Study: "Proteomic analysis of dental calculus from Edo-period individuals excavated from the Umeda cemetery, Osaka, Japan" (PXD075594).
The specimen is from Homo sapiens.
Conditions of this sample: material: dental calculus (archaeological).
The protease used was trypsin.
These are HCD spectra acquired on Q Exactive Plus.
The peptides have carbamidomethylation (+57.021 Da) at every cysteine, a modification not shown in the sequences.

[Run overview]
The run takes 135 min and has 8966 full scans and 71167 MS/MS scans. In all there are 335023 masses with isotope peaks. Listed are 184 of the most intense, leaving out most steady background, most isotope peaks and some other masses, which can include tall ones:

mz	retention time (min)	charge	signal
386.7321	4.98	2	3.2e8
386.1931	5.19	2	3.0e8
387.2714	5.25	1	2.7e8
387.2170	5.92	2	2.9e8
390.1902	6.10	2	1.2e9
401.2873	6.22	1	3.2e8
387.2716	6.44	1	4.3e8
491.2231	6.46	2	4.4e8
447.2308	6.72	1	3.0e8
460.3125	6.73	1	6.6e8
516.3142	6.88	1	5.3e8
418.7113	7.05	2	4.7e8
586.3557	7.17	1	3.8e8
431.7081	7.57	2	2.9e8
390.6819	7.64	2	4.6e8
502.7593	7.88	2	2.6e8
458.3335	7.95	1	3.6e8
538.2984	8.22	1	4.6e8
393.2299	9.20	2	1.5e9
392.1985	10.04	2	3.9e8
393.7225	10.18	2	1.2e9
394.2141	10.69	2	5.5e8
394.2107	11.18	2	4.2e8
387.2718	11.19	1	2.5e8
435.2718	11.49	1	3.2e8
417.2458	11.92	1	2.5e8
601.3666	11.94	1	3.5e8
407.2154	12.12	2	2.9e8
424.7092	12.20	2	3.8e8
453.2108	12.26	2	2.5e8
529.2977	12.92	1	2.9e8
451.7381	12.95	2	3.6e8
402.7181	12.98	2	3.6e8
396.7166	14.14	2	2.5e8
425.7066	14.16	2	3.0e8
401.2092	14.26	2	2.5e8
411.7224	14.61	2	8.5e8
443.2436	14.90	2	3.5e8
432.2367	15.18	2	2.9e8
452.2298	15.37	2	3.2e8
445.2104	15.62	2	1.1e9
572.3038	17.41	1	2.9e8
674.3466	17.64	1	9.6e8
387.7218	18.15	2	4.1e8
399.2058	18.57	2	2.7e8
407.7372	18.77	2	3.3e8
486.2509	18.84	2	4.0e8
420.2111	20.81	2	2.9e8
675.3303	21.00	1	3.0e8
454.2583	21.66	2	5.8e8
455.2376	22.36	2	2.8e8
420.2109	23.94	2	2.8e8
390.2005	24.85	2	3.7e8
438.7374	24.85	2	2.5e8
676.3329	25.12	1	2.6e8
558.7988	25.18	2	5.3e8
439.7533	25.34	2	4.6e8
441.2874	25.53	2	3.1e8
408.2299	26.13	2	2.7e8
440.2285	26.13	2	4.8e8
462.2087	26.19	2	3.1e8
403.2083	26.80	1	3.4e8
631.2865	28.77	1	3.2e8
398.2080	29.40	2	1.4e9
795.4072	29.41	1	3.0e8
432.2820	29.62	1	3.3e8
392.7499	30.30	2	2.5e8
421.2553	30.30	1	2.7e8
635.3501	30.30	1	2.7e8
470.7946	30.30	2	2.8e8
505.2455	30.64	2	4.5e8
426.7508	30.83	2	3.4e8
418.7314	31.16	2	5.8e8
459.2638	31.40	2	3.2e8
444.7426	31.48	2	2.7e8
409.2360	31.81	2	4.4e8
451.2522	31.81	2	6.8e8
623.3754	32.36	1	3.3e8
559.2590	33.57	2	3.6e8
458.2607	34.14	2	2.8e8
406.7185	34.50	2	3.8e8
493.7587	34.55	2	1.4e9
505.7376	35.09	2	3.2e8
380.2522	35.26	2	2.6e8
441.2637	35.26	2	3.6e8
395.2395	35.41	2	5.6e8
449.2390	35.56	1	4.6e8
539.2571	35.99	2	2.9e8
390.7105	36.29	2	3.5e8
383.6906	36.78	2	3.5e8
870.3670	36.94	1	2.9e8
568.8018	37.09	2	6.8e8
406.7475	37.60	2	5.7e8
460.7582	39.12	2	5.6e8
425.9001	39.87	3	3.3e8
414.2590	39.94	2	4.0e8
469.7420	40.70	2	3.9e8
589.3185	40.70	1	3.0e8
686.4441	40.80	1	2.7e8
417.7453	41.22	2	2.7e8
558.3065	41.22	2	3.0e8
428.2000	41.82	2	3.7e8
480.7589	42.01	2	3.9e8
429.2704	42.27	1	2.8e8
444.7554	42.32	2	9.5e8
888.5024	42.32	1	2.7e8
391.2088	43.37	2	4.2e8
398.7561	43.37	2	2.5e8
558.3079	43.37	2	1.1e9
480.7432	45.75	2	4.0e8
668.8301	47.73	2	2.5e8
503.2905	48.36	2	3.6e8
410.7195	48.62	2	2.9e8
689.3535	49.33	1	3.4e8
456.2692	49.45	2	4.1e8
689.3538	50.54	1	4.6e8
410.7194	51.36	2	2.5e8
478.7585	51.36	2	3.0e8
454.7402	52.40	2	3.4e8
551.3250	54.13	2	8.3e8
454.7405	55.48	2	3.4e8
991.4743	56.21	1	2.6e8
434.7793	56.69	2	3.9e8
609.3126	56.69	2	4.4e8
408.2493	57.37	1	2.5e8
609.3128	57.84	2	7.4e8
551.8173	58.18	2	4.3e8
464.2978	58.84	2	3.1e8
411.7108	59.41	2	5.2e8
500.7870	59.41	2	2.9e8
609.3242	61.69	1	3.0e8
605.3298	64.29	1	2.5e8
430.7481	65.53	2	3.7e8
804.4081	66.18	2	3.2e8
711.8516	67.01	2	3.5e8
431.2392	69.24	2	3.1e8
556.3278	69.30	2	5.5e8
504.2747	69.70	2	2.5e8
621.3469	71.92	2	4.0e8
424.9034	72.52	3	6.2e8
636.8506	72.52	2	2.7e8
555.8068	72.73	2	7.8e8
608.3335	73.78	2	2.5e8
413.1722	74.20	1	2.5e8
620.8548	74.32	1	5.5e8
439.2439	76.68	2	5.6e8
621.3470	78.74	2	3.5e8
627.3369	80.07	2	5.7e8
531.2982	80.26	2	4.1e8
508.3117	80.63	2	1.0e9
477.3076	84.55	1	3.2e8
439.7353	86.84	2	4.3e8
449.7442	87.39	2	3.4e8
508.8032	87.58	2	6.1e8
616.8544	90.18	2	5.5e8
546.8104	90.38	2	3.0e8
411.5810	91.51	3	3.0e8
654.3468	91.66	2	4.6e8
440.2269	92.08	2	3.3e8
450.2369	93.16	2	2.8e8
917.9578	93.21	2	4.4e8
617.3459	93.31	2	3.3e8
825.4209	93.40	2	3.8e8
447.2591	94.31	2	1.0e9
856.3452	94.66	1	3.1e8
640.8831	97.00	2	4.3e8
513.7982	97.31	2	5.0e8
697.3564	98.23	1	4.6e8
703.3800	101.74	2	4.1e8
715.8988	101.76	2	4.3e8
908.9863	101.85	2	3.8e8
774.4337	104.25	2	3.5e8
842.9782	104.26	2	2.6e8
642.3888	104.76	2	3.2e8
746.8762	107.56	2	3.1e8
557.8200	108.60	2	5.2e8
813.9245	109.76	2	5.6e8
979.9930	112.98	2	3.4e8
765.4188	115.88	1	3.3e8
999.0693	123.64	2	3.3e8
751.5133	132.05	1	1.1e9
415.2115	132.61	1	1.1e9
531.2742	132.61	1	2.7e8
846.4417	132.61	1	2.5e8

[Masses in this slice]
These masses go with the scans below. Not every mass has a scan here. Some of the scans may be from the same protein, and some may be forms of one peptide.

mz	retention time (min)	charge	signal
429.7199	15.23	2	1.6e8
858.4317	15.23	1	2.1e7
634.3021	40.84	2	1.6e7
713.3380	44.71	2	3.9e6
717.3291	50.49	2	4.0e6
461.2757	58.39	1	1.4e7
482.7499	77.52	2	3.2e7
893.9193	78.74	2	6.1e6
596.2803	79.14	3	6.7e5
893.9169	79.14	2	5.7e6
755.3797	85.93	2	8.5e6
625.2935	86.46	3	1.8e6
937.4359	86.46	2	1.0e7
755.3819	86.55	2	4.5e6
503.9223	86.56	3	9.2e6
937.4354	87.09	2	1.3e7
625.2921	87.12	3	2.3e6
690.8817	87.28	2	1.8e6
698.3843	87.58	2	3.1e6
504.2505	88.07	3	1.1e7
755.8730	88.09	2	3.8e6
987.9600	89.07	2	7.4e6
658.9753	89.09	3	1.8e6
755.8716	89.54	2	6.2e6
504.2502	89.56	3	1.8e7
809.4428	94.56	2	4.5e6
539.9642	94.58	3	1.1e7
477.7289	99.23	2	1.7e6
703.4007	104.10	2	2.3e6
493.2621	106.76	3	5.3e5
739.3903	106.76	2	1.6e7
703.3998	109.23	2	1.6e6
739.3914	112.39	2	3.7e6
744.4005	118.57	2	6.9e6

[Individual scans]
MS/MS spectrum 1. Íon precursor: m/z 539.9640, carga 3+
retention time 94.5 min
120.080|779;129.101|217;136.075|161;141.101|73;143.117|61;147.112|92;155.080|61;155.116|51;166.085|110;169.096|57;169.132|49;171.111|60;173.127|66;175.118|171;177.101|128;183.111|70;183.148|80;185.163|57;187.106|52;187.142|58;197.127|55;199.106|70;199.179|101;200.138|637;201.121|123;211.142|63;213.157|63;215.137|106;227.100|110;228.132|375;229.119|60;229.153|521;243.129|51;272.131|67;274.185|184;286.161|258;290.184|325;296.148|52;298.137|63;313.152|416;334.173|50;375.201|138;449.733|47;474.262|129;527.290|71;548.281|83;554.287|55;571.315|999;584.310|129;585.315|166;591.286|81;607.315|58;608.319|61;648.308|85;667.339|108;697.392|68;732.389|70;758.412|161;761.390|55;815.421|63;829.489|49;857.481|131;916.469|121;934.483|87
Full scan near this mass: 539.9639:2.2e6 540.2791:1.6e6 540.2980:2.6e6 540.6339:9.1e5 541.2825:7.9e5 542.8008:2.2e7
Ion assignments: 175.118 is y1 +R, 591.286 is y5, 296.148 is y5 2+, 648.308 is y6 +G, 761.390 is y7 +L, 272.131 is b2 +RD, 548.281 is b4 +YL, 758.412 is b6 +PL, 857.481 is b7 +V, 584.310 is y6-CH4SO, 697.392 is y7-CH4SO, 527.290 is y10-NH3 2+, 829.489 is a7, 136.075 is imm. Y
Proposed peptide: RDYLPLVLGPTAM[Oxidation]R (strong, 85%)
Protein: Myeloperoxidase (MPO, P05164)

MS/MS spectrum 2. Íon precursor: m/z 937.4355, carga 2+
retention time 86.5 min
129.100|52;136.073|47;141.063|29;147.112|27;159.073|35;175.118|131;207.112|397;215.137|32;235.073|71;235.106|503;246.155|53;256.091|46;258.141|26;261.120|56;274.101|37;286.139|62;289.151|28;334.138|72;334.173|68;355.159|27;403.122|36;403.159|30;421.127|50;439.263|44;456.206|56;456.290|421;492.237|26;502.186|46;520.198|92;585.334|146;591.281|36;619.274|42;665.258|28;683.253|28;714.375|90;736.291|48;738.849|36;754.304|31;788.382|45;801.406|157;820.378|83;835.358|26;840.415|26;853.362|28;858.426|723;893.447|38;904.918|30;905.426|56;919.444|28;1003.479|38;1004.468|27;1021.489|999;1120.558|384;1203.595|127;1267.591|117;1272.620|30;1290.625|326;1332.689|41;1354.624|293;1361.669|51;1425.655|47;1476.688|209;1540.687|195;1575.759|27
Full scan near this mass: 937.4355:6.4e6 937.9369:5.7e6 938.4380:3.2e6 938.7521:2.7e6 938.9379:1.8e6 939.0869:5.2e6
Ion assignments: 175.118 is y1 +R, 246.155 is y2 +A, 456.290 is y4 +PL, 585.334 is y5 +E, 714.375 is y6 +E, 801.406 is y7 +S, 858.426 is y8 +G, 1021.489 is y9 +Y, 1120.558 is y10 +V, 1267.591 is y11 +M[Oxidation], 1354.624 is y12 +S, 1425.655 is y13 +A, 1540.687 is y14 +D, 820.378 is y15 2+ +V, 235.106 is b2 +SF, 334.173 is b3 +V, 754.304 is b7, 439.263 is y4-NH3, 840.415 is y8-H2O, 1003.479 is y9-H2O, 1004.468 is y9-NH3, 1203.595 is y11-CH4SO, 1290.625 is y12-CH4SO, 1361.669 is y13-CH4SO, 1476.688 is y14-CH4SO, 1575.759 is y15-CH4SO, 788.382 is y15-CH4SO 2+, 736.291 is b7-H2O, 835.358 is b8-H2O, 207.112 is a2, 905.426 is precursor-CH4SO 2+, 235.073 is int. SM[Oxidation], 256.091 is int. DAS-H2O, 274.101 is int. DAS, 286.139 is int. VDA, 136.073 is imm. Y
Proposed peptide: SFVDASM[Oxidation]VYGSEEPLAR (very strong, 99%)
Protein: Myeloperoxidase (MPO, P05164)

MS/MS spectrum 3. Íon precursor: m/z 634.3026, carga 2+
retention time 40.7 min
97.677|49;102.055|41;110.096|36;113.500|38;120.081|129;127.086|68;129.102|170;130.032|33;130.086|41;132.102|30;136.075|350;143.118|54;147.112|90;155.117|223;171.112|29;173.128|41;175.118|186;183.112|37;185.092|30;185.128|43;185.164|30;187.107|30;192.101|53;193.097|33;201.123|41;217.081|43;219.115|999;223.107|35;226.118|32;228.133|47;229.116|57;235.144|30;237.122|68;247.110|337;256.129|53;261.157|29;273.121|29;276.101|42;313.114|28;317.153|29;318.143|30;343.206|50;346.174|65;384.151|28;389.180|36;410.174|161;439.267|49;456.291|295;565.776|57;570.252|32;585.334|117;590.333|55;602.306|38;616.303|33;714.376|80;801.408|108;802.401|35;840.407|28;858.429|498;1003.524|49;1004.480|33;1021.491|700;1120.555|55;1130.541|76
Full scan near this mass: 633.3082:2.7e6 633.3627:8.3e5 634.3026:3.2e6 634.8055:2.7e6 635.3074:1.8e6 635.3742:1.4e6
Relative to scan 2, the neutral mass is about 606.27 Da lighter. Shared peaks include that scan's y1, y4, y5, y6, y7, y8, y9 and y10.
Ion assignments: 175.118 is y1 +R, 456.291 is y4 +PLA, 585.334 is y5 +E, 714.376 is y6 +E, 801.408 is y7 +S, 858.429 is y8 +G, 1021.491 is y9 +Y, 1120.555 is y10 +V, 247.110 is b2 +M[Oxidation]V, 410.174 is b3 +Y, 439.267 is y4-NH3, 183.112 is b2-CH4SO, 346.174 is b3-CH4SO, 219.115 is a2, 602.306 is precursor-CH4SO 2+, 185.128 is int. LA, 217.081 is int. SE, 102.055 is imm. E, 136.075 is imm. Y
Proposed peptide: M[Oxidation]VYGSEEPLAR (very strong, 99%)
Protein: Myeloperoxidase (MPO, P05164)

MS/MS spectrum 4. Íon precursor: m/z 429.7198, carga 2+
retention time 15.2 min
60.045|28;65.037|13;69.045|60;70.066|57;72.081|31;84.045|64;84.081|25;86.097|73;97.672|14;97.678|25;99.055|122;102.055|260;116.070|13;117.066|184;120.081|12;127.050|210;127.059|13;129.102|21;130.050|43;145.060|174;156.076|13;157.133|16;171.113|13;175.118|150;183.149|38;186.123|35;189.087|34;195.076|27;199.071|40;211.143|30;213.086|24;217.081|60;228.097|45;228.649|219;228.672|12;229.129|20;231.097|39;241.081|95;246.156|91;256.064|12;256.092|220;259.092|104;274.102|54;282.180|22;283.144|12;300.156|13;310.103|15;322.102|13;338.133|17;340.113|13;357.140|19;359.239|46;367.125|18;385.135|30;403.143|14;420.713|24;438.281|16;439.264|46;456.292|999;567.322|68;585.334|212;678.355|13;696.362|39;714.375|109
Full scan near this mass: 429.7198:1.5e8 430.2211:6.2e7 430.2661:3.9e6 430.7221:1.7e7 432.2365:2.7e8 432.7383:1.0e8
Relative to scan 3, this peptide measures about 409.17 Da lighter. Recurring here: scan 3's y1, y4, y5 and y6.
Ion assignments: 175.118 is y1 +R, 246.156 is y2 +A, 359.239 is y3 +L, 456.292 is y4 +P, 228.649 is y4 2+, 585.334 is y5 +E, 714.375 is y6 +E, 145.060 is b2 +GS, 274.102 is b3 +E, 403.143 is b4 +E, 229.129 is y2-NH3, 438.281 is y4-H2O, 439.264 is y4-NH3, 567.322 is y5-H2O, 696.362 is y6-H2O, 127.050 is b2-H2O, 256.092 is b3-H2O, 385.135 is b4-H2O, 117.066 is a2, 420.713 is precursor-H2O 2+, 183.149 is int. PL-CO, 189.087 is int. SE-CO, 199.071 is int. SE-H2O, 211.143 is int. PL, 217.081 is int. SE, 231.097 is int. EE-CO, 241.081 is int. EE-H2O, 259.092 is int. EE, 282.180 is int. PLA, 60.045 is imm. S, 70.066 is imm. P, 84.045 is imm. E-H2O, 86.097 is imm. L/I, 102.055 is imm. E
Proposed peptide: GSEEPLAR (very strong, 99%)
Protein: Myeloperoxidase (MPO, P05164)

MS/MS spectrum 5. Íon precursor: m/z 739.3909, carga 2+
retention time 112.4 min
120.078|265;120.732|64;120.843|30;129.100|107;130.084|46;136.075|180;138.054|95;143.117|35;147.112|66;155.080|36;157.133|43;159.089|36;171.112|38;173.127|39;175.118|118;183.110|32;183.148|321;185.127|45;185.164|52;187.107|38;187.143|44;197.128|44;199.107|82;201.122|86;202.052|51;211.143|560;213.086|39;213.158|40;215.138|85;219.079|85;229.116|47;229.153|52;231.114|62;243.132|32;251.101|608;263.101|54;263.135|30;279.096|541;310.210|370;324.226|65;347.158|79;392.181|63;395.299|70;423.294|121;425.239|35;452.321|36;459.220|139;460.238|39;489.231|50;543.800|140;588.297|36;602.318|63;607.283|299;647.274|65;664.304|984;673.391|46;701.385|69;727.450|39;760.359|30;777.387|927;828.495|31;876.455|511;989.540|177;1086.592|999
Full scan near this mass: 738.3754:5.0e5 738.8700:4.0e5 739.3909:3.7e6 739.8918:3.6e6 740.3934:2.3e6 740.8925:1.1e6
Ion assignments: 175.118 is y1 +R, 607.283 is y5, 664.304 is y6 +G, 777.387 is y7 +L, 876.455 is y8 +V, 989.540 is y9 +L, 1086.592 is y10 +P, 543.800 is y10 2+, 279.096 is b2 +DY, 392.181 is b3 +L, 489.231 is b4 +P, 602.318 is b5 +L, 701.385 is b6 +V, 647.274 is y6-NH3, 760.359 is y7-NH3, 251.101 is a2, 673.391 is a6, 143.117 is int. LG-CO, 155.080 is int. GP, 171.112 is int. LG, 183.148 is int. LP-CO, 185.164 is int. LV-CO, 199.107 is int. PT, 211.143 is int. LP, 213.158 is int. LV, 310.210 is int. PLV, 324.226 is int. LPL, 423.294 is int. LPLV, 136.075 is imm. Y
Proposed peptide: DYLPLVLGPTAM[Dioxidation]R (strong, 85%)
Protein: Myeloperoxidase (MPO, P05164)

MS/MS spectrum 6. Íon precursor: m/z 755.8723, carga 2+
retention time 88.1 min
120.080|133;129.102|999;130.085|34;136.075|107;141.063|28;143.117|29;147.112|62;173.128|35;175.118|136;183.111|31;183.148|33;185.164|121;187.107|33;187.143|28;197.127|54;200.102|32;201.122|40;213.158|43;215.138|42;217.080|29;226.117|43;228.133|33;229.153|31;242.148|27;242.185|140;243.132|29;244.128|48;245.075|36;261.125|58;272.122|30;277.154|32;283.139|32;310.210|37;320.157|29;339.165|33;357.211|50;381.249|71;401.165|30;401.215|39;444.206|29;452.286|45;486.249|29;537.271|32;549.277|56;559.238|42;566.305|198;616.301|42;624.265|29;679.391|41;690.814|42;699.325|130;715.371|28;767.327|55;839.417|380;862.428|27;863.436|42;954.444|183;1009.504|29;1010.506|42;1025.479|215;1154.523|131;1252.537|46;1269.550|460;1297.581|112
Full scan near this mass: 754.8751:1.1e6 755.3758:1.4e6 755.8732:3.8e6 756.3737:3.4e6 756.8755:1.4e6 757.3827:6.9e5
Ion assignments: 175.118 is y1 +R, 566.305 is y4 +PFF, 679.391 is y5 +I, 839.417 is y6 +C, 954.444 is y7 +D, 1025.479 is y8 +A, 1154.523 is y9 +Q[Deamidated], 1269.550 is y10 +N[Deamidated], 699.325 is y11 2+ +K, 242.185 is b2 +IK, 357.211 is b3 +N[Deamidated], 486.249 is b4 +Q[Deamidated], 549.277 is y4-NH3, 690.814 is y11-NH3 2+, 217.080 is int. N[Deamidated]Q[Deamidated]-CO, 244.128 is int. KN[Deamidated], 245.075 is int. N[Deamidated]Q[Deamidated], 444.206 is int. KN[Deamidated]Q[Deamidated]A, 120.080 is imm. F
Proposed peptide: IKN[Deamidated]Q[Deamidated]ADCIPFFR (very strong, 99%)
Protein: Myeloperoxidase (MPO, P05164)

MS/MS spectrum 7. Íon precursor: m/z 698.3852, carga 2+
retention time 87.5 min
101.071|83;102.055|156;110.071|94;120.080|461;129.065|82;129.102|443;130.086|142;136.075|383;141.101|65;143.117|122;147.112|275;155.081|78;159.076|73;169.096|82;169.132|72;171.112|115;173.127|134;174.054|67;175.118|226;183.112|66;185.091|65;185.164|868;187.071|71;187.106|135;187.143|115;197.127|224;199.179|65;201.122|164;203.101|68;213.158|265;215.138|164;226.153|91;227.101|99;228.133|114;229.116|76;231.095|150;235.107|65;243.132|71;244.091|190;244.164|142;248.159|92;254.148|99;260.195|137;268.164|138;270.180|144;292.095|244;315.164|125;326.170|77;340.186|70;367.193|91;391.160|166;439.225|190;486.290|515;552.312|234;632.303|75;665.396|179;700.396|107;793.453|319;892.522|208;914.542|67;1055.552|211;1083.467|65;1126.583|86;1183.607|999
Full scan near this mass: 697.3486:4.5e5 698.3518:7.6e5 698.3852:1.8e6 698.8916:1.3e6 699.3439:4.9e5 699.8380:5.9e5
Ion assignments: 175.118 is y1 +R, 439.225 is y3 +TY, 552.312 is y4 +I, 665.396 is y5 +I, 793.453 is y6 +Q, 892.522 is y7 +V, 1055.552 is y8 +M[Dioxidation], 1126.583 is y9 +A, 1183.607 is y10 +G, 213.158 is b2 +IV, 270.180 is b3 +G, 185.164 is a2, 228.133 is int. VGA, 292.095 is int. GAM[Dioxidation], 391.160 is int. M[Dioxidation]VQ, 101.071 is imm. Q, 136.075 is imm. Y
Proposed peptide: IVGAM[Dioxidation]VQIITYR (strong, 90%)
Protein: Myeloperoxidase (MPO, P05164)

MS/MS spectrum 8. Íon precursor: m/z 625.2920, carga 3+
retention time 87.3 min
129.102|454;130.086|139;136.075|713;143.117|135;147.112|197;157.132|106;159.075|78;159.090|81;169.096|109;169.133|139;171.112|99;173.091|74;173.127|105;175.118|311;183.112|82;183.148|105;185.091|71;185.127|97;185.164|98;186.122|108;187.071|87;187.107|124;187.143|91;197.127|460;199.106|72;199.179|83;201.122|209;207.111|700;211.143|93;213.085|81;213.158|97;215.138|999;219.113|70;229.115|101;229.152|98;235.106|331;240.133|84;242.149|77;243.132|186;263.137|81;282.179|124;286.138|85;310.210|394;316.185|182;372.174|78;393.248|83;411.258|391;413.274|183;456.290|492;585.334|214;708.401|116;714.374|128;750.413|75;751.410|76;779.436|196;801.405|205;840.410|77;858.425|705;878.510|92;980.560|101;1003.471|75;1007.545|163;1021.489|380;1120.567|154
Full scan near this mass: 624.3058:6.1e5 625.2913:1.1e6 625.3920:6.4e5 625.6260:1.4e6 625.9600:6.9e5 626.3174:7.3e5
The same neutral mass as scan 2, at another charge. Recurring here: scan 2's b2, y1, y4, y5, y6, y7, y8 and y9.
Ion assignments: 175.118 is y1 +R, 456.290 is y4 +PLA, 585.334 is y5 +E, 714.374 is y6 +E, 801.405 is y7 +S, 858.425 is y8 +G, 1021.489 is y9 +Y, 235.106 is b2 +SF, 840.410 is y8-H2O, 1003.471 is y9-H2O, 207.111 is a2, 282.179 is int. PLA, 286.138 is int. VDA, 136.075 is imm. Y
Proposed peptide: SFVDASM[Oxidation]VYGSEEPLAR (very strong, 99%)
Protein: Myeloperoxidase (MPO, P05164)

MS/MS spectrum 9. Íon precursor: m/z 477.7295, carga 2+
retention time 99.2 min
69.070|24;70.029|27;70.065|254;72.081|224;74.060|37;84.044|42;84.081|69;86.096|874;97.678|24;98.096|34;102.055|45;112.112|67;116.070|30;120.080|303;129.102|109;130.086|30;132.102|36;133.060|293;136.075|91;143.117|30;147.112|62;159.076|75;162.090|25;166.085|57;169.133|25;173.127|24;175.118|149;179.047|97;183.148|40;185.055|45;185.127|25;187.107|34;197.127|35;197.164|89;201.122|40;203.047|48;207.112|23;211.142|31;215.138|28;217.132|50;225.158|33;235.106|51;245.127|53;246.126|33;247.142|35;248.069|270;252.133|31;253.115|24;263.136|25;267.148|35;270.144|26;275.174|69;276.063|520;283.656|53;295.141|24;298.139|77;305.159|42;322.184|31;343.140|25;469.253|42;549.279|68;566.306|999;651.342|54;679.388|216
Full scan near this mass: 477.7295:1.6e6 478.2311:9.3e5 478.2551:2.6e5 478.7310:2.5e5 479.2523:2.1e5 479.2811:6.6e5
Against scan 6, the neutral mass is about 556.29 Da lighter. The peaks in common include that scan's y1, y4 and y5.
Ion assignments: 175.118 is y1 +R, 322.184 is y2 +F, 469.253 is y3 +F, 566.306 is y4 +P, 283.656 is y4 2+, 679.388 is y5 +I, 276.063 is b2 +DC, 305.159 is y2-NH3, 549.279 is y4-NH3, 248.069 is a2, 183.148 is int. IP-CO, 211.142 is int. IP, 217.132 is int. PF-CO, 245.127 is int. PF, 267.148 is int. FF-CO, 295.141 is int. FF, 70.065 is imm. P, 86.096 is imm. L/I, 120.080 is imm. F
Proposed peptide: DCIPFFR (strong, 95%)
Protein: Myeloperoxidase (MPO, P05164) (or a close relative)

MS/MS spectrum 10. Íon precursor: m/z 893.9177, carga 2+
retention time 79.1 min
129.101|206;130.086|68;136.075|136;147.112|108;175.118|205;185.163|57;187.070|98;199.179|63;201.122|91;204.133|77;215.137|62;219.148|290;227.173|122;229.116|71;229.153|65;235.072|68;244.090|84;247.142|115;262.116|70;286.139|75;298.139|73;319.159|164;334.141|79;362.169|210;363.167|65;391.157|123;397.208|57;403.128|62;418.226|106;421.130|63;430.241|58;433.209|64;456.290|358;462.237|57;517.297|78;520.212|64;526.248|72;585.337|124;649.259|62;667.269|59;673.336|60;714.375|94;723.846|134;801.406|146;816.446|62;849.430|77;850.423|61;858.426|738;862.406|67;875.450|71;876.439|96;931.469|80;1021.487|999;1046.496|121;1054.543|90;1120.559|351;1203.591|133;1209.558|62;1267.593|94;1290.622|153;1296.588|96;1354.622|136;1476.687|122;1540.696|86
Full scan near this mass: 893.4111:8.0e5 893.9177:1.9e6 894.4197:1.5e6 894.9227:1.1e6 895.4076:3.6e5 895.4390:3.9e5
Compared with scan 8, this peptide measures about 87.03 Da lighter. The peaks in common include scan 8's y1, y4, y5, y6, y7, y8 and y9.
Ion assignments: 175.118 is y1 +R, 456.290 is y4 +PLA, 585.337 is y5 +E, 714.375 is y6 +E, 801.406 is y7 +S, 858.426 is y8 +G, 1021.487 is y9 +Y, 1120.559 is y10 +V, 1267.593 is y11 +M[Oxidation], 1354.622 is y12 +S, 1540.696 is y14 +DA, 247.142 is b2 +FV, 362.169 is b3 +D, 433.209 is b4 +A, 667.269 is b6 +SM[Oxidation], 1203.591 is y11-CH4SO, 1290.622 is y12-CH4SO, 1476.687 is y14-CH4SO, 649.259 is b6-H2O, 219.148 is a2, 187.070 is int. DA, 235.072 is int. SM[Oxidation], 286.139 is int. VDA, 334.141 is int. SM[Oxidation]V, 136.075 is imm. Y
Proposed peptide: FVDASM[Oxidation]VYGSEEPLAR (very strong, 99%)
Protein: Myeloperoxidase (MPO, P05164)

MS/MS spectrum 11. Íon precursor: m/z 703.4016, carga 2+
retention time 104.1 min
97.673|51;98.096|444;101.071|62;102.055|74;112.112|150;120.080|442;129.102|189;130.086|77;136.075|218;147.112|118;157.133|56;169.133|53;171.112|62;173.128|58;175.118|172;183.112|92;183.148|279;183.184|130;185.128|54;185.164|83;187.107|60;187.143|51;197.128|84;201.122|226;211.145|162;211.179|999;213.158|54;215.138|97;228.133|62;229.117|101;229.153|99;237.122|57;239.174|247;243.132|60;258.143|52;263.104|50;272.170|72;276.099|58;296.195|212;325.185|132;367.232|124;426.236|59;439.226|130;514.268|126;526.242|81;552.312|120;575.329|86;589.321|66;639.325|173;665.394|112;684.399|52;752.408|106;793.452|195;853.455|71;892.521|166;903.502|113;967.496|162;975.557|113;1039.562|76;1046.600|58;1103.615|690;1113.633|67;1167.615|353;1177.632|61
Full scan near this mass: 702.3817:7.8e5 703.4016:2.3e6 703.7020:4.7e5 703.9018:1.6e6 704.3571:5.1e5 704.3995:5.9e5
Compared with scan 7, this peptide measures about 10.03 Da heavier. The peaks in common include that scan's y1, y3, y4, y5, y6 and y7.
Ion assignments: 175.118 is y1 +R, 439.226 is y3 +TY, 552.312 is y4 +I, 665.394 is y5 +I, 793.452 is y6 +Q, 892.521 is y7 +V, 1039.562 is y8 +M[Oxidation], 1167.615 is y10 +GA, 239.174 is b2 +[Delta:H(2)C(2)]-IV, 296.195 is b3 +G, 367.232 is b4 +A, 514.268 is b5 +M[Oxidation], 975.557 is y8-CH4SO, 1046.600 is y9-CH4SO, 1103.615 is y10-CH4SO, 112.112 is a1, 211.179 is a2, 228.133 is int. VGA, 276.099 is int. GAM[Oxidation], 101.071 is imm. Q, 136.075 is imm. Y
Proposed peptide: [Delta:H(2)C(2)]-IVGAM[Oxidation]VQIITYR (strong, 85%)
Protein: Myeloperoxidase (MPO, P05164)

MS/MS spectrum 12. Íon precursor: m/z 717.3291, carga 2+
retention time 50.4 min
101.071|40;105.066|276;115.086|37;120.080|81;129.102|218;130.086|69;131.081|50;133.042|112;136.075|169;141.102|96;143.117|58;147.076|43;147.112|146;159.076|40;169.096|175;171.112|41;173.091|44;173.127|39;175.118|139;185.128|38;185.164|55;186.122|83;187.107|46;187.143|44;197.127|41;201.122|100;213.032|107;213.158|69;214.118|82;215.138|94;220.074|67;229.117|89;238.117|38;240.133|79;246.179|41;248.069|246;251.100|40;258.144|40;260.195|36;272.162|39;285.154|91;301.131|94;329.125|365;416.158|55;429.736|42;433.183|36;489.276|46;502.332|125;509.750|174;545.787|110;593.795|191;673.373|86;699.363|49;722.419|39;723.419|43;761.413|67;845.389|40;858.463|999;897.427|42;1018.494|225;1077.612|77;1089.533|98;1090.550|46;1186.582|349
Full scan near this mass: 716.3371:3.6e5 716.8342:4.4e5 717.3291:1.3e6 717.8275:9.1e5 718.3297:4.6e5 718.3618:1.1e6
Ion assignments: 175.118 is y1 +R, 502.332 is y4 +ITI, 761.413 is y7 +GSN[Deamidated], 858.463 is y8 +P, 429.736 is y8 2+, 1018.494 is y9 +C, 509.750 is y9 2+, 1089.533 is y10 +A, 1186.582 is y11 +P, 593.795 is y11 2+, 248.069 is b2 +SC, 416.158 is b4 +PA, 220.074 is a2, 141.102 is int. PA-CO, 169.096 is int. PA, 187.143 is int. IT-CO, 197.127 is int. IT-H2O, 201.122 is int. N[Deamidated]I-CO, 215.138 is int. IT, 229.117 is int. N[Deamidated]I, 329.125 is int. CPA, 133.042 is imm. C(cam)
Proposed peptide: SCPACPGSN[Deamidated]ITIR (strong, 95%)
Protein: Myeloperoxidase (MPO, P05164)

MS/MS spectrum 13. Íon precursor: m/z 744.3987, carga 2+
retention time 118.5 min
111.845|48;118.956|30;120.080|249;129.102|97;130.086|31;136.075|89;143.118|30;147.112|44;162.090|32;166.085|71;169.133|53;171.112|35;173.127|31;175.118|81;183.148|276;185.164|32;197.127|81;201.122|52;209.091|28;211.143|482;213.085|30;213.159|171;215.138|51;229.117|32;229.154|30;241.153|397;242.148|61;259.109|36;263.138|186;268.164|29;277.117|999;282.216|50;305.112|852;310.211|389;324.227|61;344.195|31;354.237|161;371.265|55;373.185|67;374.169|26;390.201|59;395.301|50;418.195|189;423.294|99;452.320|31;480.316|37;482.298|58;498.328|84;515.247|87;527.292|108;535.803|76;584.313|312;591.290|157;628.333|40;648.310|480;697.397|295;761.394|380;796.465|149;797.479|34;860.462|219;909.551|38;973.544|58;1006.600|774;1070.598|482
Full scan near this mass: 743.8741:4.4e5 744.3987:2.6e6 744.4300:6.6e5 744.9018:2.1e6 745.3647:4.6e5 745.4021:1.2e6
Compared with scan 1, this peptide measures about 130.09 Da lighter. Shared peaks include that scan's y1, y5, y6 and y7. Moved by the same mass: scan 1's b4 to 418.195 (b3 here), b6 to 628.333 (b5 here).
Ion assignments: 175.118 is y1 +R, 591.290 is y5, 648.310 is y6 +G, 761.394 is y7 +L, 860.462 is y8 +V, 973.544 is y9 +L, 1070.598 is y10 +P, 535.803 is y10 2+, 305.112 is b2 +[Delta:H(2)C(2)]-DY, 418.195 is b3 +L, 515.247 is b4 +P, 628.333 is b5 +L, 584.313 is y6-CH4SO, 697.397 is y7-CH4SO, 796.465 is y8-CH4SO, 909.551 is y9-CH4SO, 1006.600 is y10-CH4SO, 527.292 is y10-NH3 2+, 277.117 is a2, 390.201 is a3, 143.118 is int. LG-CO, 171.112 is int. LG, 183.148 is int. LP-CO, 185.164 is int. LV-CO, 211.143 is int. LP, 213.159 is int. LV, 268.164 is int. LGP, 310.211 is int. PLV, 324.227 is int. LPL, 423.294 is int. LPLV, 480.316 is int. PLVLG, 136.075 is imm. Y
Proposed peptide: [Delta:H(2)C(2)]-DYLPLVLGPTAM[Oxidation]R (strong, 85%)
Protein: Myeloperoxidase (MPO, P05164)

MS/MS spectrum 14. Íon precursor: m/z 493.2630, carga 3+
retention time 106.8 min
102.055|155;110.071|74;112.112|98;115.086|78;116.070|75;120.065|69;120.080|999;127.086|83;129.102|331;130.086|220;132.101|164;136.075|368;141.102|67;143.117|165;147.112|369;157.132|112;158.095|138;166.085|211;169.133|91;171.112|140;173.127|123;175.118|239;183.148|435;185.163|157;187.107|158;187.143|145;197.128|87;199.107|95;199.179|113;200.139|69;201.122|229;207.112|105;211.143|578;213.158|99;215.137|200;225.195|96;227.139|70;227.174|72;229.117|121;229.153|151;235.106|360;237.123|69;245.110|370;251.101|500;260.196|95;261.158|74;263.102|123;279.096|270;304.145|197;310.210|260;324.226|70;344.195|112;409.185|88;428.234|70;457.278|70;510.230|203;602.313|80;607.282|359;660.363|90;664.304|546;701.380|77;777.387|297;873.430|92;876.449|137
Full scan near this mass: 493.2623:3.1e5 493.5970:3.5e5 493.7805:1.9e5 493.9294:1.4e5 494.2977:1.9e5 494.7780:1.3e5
Same neutral mass as scan 5, in a different charge state, but 6 min earlier. The peaks in common include scan 5's b2, b5, b6, y1, y5, y6, y7 and y8.
Ion assignments: 175.118 is y1 +R, 409.185 is y3 +AM[Dioxidation], 510.230 is y4 +T, 607.282 is y5 +P, 304.145 is y5 2+, 664.304 is y6 +G, 777.387 is y7 +L, 876.449 is y8 +V, 279.096 is b2 +DY, 602.313 is b5 +LPL, 701.380 is b6 +V, 251.101 is a2, 310.210 is int. PLV, 324.226 is int. LPL, 136.075 is imm. Y
Proposed peptide: DYLPLVLGPTAM[Dioxidation]R (strong, 90%)
Protein: Myeloperoxidase (MPO, P05164)

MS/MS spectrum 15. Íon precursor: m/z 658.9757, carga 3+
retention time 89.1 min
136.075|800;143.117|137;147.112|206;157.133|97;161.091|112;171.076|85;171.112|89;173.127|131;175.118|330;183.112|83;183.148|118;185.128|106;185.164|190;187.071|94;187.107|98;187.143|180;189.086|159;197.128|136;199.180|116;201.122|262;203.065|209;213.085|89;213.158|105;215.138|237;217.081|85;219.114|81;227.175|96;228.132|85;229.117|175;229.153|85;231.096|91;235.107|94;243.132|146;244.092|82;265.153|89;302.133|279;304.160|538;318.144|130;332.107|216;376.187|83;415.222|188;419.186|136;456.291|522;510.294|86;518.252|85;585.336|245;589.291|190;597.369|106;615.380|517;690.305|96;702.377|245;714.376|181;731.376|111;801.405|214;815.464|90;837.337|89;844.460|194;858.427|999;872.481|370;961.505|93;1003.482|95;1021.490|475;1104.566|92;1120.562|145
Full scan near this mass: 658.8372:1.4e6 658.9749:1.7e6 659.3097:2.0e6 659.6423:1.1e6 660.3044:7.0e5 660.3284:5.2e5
Compared with scan 2, the neutral mass is about 101.05 Da heavier. The peaks in common include that scan's y1, y4, y5, y6, y7, y8, y9 and y10.
Ion assignments: 175.118 is y1 +R, 456.291 is y4 +PLA, 585.336 is y5 +E, 714.376 is y6 +E, 801.405 is y7 +S, 858.427 is y8 +G, 1021.490 is y9 +Y, 1120.562 is y10 +V, 189.086 is b2 +TS, 1003.482 is y9-H2O, 171.076 is b2-H2O, 318.144 is b3-H2O, 690.305 is b7-H2O, 837.337 is b8-H2O, 161.091 is a2, 136.075 is imm. Y
Proposed peptide: TSFVDASM[Oxidation]VYGSEEPLAR (very strong, 99%)
Protein: Myeloperoxidase (MPO, P05164)

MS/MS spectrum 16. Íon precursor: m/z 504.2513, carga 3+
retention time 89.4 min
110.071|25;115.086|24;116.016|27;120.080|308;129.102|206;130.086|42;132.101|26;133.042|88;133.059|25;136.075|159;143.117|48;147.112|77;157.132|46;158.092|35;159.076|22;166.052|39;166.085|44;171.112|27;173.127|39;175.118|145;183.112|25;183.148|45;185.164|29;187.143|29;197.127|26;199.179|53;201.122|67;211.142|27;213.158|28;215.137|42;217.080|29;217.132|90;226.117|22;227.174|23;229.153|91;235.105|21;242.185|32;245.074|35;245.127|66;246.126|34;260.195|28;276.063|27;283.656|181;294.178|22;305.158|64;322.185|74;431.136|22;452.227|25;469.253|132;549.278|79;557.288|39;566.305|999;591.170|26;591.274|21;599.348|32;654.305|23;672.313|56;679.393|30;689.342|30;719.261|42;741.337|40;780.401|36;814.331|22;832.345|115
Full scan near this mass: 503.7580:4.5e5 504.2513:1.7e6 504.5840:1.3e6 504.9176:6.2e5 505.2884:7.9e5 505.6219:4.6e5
The same neutral mass as scan 6, in a different charge state. Recurring here: that scan's b2, y1, y4 and y5.
Ion assignments: 175.118 is y1 +R, 322.185 is y2 +F, 469.253 is y3 +F, 566.305 is y4 +P, 283.656 is y4 2+, 679.393 is y5 +I, 242.185 is b2 +IK, 557.288 is b5 +N[Deamidated]Q[Deamidated]A, 672.313 is b6 +D, 832.345 is b7 +C, 158.092 is y1-NH3, 305.158 is y2-NH3, 452.227 is y3-NH3, 549.278 is y4-NH3, 654.305 is b6-H2O, 814.331 is b7-H2O, 183.148 is int. IP-CO, 211.142 is int. IP, 217.080 is int. N[Deamidated]Q[Deamidated]-CO, 217.132 is int. PF-CO, 245.074 is int. N[Deamidated]Q[Deamidated], 245.127 is int. PF, 276.063 is int. DC, 431.136 is int. N[Deamidated]Q[Deamidated]AD, 120.080 is imm. F, 133.042 is imm. C(cam)
Proposed peptide: IKN[Deamidated]Q[Deamidated]ADCIPFFR (strong, 95%)
Protein: Myeloperoxidase (MPO, P05164)

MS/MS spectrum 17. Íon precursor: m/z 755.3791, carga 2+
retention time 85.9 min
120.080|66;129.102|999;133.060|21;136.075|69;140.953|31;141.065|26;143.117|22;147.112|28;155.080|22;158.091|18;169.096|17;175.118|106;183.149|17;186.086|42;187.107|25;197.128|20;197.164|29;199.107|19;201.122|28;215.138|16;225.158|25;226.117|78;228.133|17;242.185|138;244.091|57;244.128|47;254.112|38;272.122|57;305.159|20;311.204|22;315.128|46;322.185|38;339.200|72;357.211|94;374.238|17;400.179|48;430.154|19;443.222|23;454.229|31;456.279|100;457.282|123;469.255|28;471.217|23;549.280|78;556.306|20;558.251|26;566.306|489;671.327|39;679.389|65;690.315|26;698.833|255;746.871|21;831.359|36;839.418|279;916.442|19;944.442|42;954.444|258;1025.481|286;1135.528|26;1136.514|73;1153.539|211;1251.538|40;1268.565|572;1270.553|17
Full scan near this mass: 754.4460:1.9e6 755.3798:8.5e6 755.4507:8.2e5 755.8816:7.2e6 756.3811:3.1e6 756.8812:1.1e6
Relative to scan 6, this peptide measures about 0.99 Da lighter. Shared peaks include scan 6's b2, b3, y1, y4, y5, y6, y7 and y8. Shifted by that mass, divided by the ion's charge: that scan's y9 to 1153.539, y10 to 1268.565, y11 2+ to 698.833.
Ion assignments: 175.118 is y1 +R, 322.185 is y2 +F, 469.255 is y3 +F, 566.306 is y4 +P, 679.389 is y5 +I, 839.418 is y6 +C, 954.444 is y7 +D, 1025.481 is y8 +A, 1153.539 is y9 +Q, 1268.565 is y10 +N[Deamidated], 698.833 is y11 2+ +K, 242.185 is b2 +IK, 357.211 is b3 +N[Deamidated], 556.306 is b5 +QA, 671.327 is b6 +D, 831.359 is b7 +C, 944.442 is b8 +I, 158.091 is y1-NH3, 305.159 is y2-NH3, 549.280 is y4-NH3, 1135.528 is y9-H2O, 1136.514 is y9-NH3, 1251.538 is y10-NH3, 690.315 is y11-NH3 2+, 225.158 is b2-NH3, 339.200 is b3-H2O, 244.091 is int. N[Deamidated]Q, 244.128 is int. KN[Deamidated], 315.128 is int. N[Deamidated]QA, 430.154 is int. N[Deamidated]QAD, 443.222 is int. KN[Deamidated]QA, 120.080 is imm. F
Proposed peptide: IKN[Deamidated]QADCIPFFR (very strong, 99%)
Protein: Myeloperoxidase (MPO, P05164)

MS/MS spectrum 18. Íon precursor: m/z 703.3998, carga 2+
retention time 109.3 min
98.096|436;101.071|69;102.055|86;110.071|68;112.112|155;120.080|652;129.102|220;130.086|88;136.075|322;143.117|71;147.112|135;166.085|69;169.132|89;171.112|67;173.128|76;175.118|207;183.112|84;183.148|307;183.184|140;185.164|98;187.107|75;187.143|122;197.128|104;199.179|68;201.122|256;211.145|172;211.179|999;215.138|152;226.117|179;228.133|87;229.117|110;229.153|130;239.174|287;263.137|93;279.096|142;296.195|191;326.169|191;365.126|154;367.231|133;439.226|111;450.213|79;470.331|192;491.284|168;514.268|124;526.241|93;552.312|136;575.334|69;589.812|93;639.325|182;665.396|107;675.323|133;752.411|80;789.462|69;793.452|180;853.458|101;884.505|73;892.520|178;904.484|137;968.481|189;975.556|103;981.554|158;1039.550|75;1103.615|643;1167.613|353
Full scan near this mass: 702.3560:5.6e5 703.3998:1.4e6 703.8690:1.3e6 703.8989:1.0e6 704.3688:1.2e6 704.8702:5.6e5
Same precursor as scan 11, but 5 min later. Shared peaks include scan 11's y1, y3, y4, y5, y6, y7, y8 and y10.
Ion assignments: 175.118 is y1 +R, 439.226 is y3 +TY, 552.312 is y4 +I, 665.396 is y5 +I, 793.452 is y6 +Q, 892.520 is y7 +V, 1039.550 is y8 +M[Oxidation], 1167.613 is y10 +GA, 239.174 is b2 +[Delta:H(2)C(2)]-IV, 296.195 is b3 +G, 367.231 is b4 +A, 514.268 is b5 +M[Oxidation], 975.556 is y8-CH4SO, 1103.615 is y10-CH4SO, 112.112 is a1, 211.179 is a2, 228.133 is int. VGA, 491.284 is int. IITY, 101.071 is imm. Q, 136.075 is imm. Y
Proposed peptide: [Delta:H(2)C(2)]-IVGAM[Oxidation]VQIITYR (strong, 85%)
Protein: Myeloperoxidase (MPO, P05164)

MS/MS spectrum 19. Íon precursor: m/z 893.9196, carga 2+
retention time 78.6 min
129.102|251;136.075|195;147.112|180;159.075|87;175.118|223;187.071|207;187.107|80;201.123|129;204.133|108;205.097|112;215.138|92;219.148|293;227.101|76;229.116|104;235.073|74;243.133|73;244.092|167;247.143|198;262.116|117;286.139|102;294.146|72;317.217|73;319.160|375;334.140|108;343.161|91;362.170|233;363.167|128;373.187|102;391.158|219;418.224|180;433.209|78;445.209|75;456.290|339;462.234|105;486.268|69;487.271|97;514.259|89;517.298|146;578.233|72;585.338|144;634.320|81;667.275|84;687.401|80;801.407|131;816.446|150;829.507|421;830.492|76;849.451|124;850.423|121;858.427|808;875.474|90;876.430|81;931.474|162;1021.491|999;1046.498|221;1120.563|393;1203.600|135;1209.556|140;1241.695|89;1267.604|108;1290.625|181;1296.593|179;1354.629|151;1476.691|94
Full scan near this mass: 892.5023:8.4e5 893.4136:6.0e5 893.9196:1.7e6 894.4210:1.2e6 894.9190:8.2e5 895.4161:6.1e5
The same precursor as scan 10 and at about the same time. Recurring here: that scan's y4, y5, y7, y8, y9, y10, y11 and y12.
Ion assignments: 175.118 is y1 +R, 456.290 is y4 +PLA, 585.338 is y5 +E, 801.407 is y7 +SE, 858.427 is y8 +G, 1021.491 is y9 +Y, 1120.563 is y10 +V, 1267.604 is y11 +M[Oxidation], 1354.629 is y12 +S, 247.143 is b2 +FV, 362.170 is b3 +D, 433.209 is b4 +A, 667.275 is b6 +SM[Oxidation], 1203.600 is y11-CH4SO, 1290.625 is y12-CH4SO, 1476.691 is y14-CH4SO, 219.148 is a2, 159.075 is int. AS, 187.071 is int. DA, 227.101 is int. EP, 235.073 is int. SM[Oxidation], 286.139 is int. VDA, 334.140 is int. SM[Oxidation]V, 136.075 is imm. Y
Proposed peptide: FVDASM[Oxidation]VYGSEEPLAR (very strong, 99%)
Protein: Myeloperoxidase (MPO, P05164)

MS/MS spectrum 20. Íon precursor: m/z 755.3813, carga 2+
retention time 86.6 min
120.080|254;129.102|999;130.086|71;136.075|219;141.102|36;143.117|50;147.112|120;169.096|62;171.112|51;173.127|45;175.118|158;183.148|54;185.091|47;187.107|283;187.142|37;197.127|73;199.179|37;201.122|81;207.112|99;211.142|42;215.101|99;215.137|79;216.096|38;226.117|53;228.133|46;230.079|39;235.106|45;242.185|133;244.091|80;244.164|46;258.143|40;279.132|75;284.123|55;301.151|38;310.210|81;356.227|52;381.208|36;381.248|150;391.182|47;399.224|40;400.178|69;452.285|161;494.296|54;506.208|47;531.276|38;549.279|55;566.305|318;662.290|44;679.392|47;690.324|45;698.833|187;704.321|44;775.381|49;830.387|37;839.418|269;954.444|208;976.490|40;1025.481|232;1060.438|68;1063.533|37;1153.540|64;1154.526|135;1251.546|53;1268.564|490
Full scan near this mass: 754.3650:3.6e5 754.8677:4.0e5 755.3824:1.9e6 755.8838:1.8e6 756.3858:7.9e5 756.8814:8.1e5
The same precursor as scan 17. A modification may sit on another residue here, which would move the fragments between the two sites. Shared peaks include scan 17's y1, y4, y5, y6, y7, y8, y10 and y11 2+.
Ion assignments: 175.118 is y1 +R, 566.305 is y4 +PFF, 679.392 is y5 +I, 839.418 is y6 +C, 954.444 is y7 +D, 1025.481 is y8 +A, 1154.526 is y9 +Q[Deamidated], 1268.564 is y10 +N, 698.833 is y11 2+ +K, 242.185 is b2 +IK, 356.227 is b3 +N, 549.279 is y4-NH3, 1251.546 is y10-NH3, 690.324 is y11-NH3 2+, 120.080 is imm. F
Proposed peptide: IKNQ[Deamidated]ADCIPFFR (strong, 95%)
Protein: Myeloperoxidase (MPO, P05164)

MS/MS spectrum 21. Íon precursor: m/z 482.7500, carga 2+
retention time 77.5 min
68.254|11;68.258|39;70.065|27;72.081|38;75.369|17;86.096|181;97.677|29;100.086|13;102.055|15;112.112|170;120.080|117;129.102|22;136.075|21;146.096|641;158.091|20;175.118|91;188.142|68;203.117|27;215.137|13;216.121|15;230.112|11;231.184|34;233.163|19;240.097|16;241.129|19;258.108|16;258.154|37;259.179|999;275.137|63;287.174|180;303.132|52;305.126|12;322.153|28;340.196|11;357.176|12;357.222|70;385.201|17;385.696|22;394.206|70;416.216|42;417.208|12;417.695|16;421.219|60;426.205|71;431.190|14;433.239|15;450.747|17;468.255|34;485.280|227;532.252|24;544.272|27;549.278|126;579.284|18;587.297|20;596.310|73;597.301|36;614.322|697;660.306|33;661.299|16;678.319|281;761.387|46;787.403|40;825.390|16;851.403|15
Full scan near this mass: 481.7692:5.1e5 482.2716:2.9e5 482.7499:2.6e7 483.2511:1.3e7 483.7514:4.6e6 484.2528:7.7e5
Ion assignments: 175.118 is y1 +R, 322.153 is y2 +M[Oxidation], 421.219 is y3 +V, 549.278 is y4 +Q, 678.319 is y5 +E, 825.390 is y6 +F, 287.174 is b2 +[Delta:H(2)C(2)]-LF, 416.216 is b3 +E, 544.272 is b4 +Q, 158.091 is y1-NH3, 258.154 is y2-CH4SO, 305.126 is y2-NH3, 357.222 is y3-CH4SO, 485.280 is y4-CH4SO, 532.252 is y4-NH3, 614.322 is y5-CH4SO, 660.306 is y5-H2O, 661.299 is y5-NH3, 761.387 is y6-CH4SO, 112.112 is a1, 259.179 is a2, 450.747 is precursor-CH4SO 2+, 230.112 is int. EQ-CO, 240.097 is int. EQ-H2O, 258.108 is int. EQ, 357.176 is int. EQV, 72.081 is imm. V, 86.096 is imm. L/I, 102.055 is imm. E, 120.080 is imm. F
Proposed peptide: [Delta:H(2)C(2)]-LFEQVM[Oxidation]R (moderate, 80%)
Protein: Myeloperoxidase (MPO, P05164), if the peptide is right

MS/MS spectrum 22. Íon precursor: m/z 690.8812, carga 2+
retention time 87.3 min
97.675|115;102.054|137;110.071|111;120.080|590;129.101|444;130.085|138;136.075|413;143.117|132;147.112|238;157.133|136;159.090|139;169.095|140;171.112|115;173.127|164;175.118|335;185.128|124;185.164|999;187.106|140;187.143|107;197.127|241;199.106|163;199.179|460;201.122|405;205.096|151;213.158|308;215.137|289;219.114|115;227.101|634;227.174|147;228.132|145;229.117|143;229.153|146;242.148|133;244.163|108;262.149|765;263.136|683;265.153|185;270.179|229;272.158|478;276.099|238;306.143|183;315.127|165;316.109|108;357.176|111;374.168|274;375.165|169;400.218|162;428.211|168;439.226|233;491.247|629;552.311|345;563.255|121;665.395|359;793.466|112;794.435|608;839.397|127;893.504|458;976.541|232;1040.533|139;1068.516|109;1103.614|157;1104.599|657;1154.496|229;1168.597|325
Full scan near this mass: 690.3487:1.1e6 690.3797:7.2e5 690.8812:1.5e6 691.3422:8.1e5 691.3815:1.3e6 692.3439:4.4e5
Compared with scan 18, this peptide measures about 25.04 Da lighter. Recurring here: scan 18's y1, y3, y4 and y5.
Ion assignments: 175.118 is y1 +R, 439.226 is y3 +TY, 552.311 is y4 +I, 665.395 is y5 +I, 794.435 is y6 +Q[Deamidated], 893.504 is y7 +V, 1040.533 is y8 +M[Oxidation], 1168.597 is y10 +GA, 213.158 is b2 +IV, 270.179 is b3 +G, 976.541 is y8-CH4SO, 1104.599 is y10-CH4SO, 185.164 is a2, 228.132 is int. VGA, 276.099 is int. GAM[Oxidation], 375.165 is int. VGAM[Oxidation], 136.075 is imm. Y
Proposed peptide: IVGAM[Oxidation]VQ[Deamidated]IITYR (very strong, 99%)
Protein: Myeloperoxidase (MPO, P05164)

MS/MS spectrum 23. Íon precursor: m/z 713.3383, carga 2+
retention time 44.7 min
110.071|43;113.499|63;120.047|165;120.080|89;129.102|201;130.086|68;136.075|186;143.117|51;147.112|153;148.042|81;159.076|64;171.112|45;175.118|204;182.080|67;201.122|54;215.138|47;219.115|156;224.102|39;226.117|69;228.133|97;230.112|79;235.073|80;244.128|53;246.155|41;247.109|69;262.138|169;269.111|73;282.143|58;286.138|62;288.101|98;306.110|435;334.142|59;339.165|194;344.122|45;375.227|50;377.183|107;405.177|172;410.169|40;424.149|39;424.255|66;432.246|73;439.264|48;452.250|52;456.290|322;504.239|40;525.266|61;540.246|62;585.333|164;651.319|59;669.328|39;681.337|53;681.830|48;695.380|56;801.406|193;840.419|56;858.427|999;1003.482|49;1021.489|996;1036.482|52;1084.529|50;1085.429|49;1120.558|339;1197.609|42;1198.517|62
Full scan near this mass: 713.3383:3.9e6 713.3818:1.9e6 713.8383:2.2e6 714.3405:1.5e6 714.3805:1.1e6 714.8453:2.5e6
Against scan 3, the neutral mass is about 158.07 Da heavier. Shared peaks include scan 3's y1, y4, y5, y7, y8, y9 and y10. Shifted by that mass: that scan's b2 to 405.177 (b4 here).
Ion assignments: 175.118 is y1 +R, 246.155 is y2 +A, 456.290 is y4 +PL, 585.333 is y5 +E, 801.406 is y7 +SE, 858.427 is y8 +G, 1021.489 is y9 +Y, 1120.558 is y10 +V, 159.076 is b2 +AS, 306.110 is b3 +M[Oxidation], 405.177 is b4 +V, 439.264 is y4-NH3, 840.419 is y8-H2O, 1003.482 is y9-H2O, 288.101 is b3-H2O, 504.239 is b5-CH4SO, 377.183 is a4, 681.337 is precursor-CH4SO 2+, 219.115 is int. M[Oxidation]V-CO, 235.073 is int. SM[Oxidation], 247.109 is int. M[Oxidation]V, 334.142 is int. SM[Oxidation]V, 136.075 is imm. Y
Proposed peptide: ASM[Oxidation]VYGSEEPLAR (very strong, 99%)
Protein: Myeloperoxidase (MPO, P05164)

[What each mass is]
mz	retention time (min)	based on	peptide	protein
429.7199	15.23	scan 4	GSEEPLAR	MPO
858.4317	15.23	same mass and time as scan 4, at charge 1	GSEEPLAR	MPO
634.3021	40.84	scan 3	M[Oxidation]VYGSEEPLAR	MPO
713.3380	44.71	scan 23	ASM[Oxidation]VYGSEEPLAR	MPO
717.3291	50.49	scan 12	SCPACPGSN[Deamidated]ITIR	MPO
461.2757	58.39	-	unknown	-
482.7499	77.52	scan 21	[Delta:H(2)C(2)]-LFEQVM[Oxidation]R (uncertain)	MPO, if the peptide is right
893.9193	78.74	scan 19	FVDASM[Oxidation]VYGSEEPLAR	MPO
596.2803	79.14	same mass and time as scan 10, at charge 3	FVDASM[Oxidation]VYGSEEPLAR	MPO
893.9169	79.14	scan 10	FVDASM[Oxidation]VYGSEEPLAR	MPO
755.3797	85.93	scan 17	IKN[Deamidated]QADCIPFFR	MPO
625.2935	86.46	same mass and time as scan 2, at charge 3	SFVDASM[Oxidation]VYGSEEPLAR	MPO
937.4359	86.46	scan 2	SFVDASM[Oxidation]VYGSEEPLAR	MPO
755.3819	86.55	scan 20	IKNQ[Deamidated]ADCIPFFR	MPO
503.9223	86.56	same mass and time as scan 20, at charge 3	IKNQ[Deamidated]ADCIPFFR	MPO
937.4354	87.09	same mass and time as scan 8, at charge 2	SFVDASM[Oxidation]VYGSEEPLAR	MPO
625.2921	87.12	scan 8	SFVDASM[Oxidation]VYGSEEPLAR	MPO
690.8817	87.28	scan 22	IVGAM[Oxidation]VQ[Deamidated]IITYR	MPO
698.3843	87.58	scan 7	IVGAM[Dioxidation]VQIITYR	MPO
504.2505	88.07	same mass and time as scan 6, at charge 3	IKN[Deamidated]Q[Deamidated]ADCIPFFR	MPO
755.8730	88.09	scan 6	IKN[Deamidated]Q[Deamidated]ADCIPFFR	MPO
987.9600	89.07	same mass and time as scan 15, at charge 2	TSFVDASM[Oxidation]VYGSEEPLAR	MPO
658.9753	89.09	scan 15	TSFVDASM[Oxidation]VYGSEEPLAR	MPO
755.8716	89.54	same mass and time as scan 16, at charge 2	IKN[Deamidated]Q[Deamidated]ADCIPFFR	MPO
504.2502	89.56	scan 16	IKN[Deamidated]Q[Deamidated]ADCIPFFR	MPO
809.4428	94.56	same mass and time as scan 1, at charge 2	RDYLPLVLGPTAM[Oxidation]R	MPO
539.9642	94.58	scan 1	RDYLPLVLGPTAM[Oxidation]R	MPO
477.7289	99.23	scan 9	DCIPFFR	MPO (or a close relative)
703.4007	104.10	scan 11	[Delta:H(2)C(2)]-IVGAM[Oxidation]VQIITYR	MPO
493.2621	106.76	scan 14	DYLPLVLGPTAM[Dioxidation]R	MPO
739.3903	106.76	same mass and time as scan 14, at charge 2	DYLPLVLGPTAM[Dioxidation]R	MPO
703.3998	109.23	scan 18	[Delta:H(2)C(2)]-IVGAM[Oxidation]VQIITYR	MPO
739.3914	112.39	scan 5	DYLPLVLGPTAM[Dioxidation]R	MPO
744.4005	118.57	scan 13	[Delta:H(2)C(2)]-DYLPLVLGPTAM[Oxidation]R	MPO

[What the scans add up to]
- Scans 1, 2, 3, 4, 5, 6, 7, 8, 9, 10, 11, 12, 13, 14, 15, 16, 17, 18, 19, 20, 22 and 23: 12 peptides of Myeloperoxidase (MPO, P05164). These scans cover residues 303-327, 334-351 and 449-473 of its 745 residues. 1 of the peptides could also come from a close relative. Scan 21 may belong here too.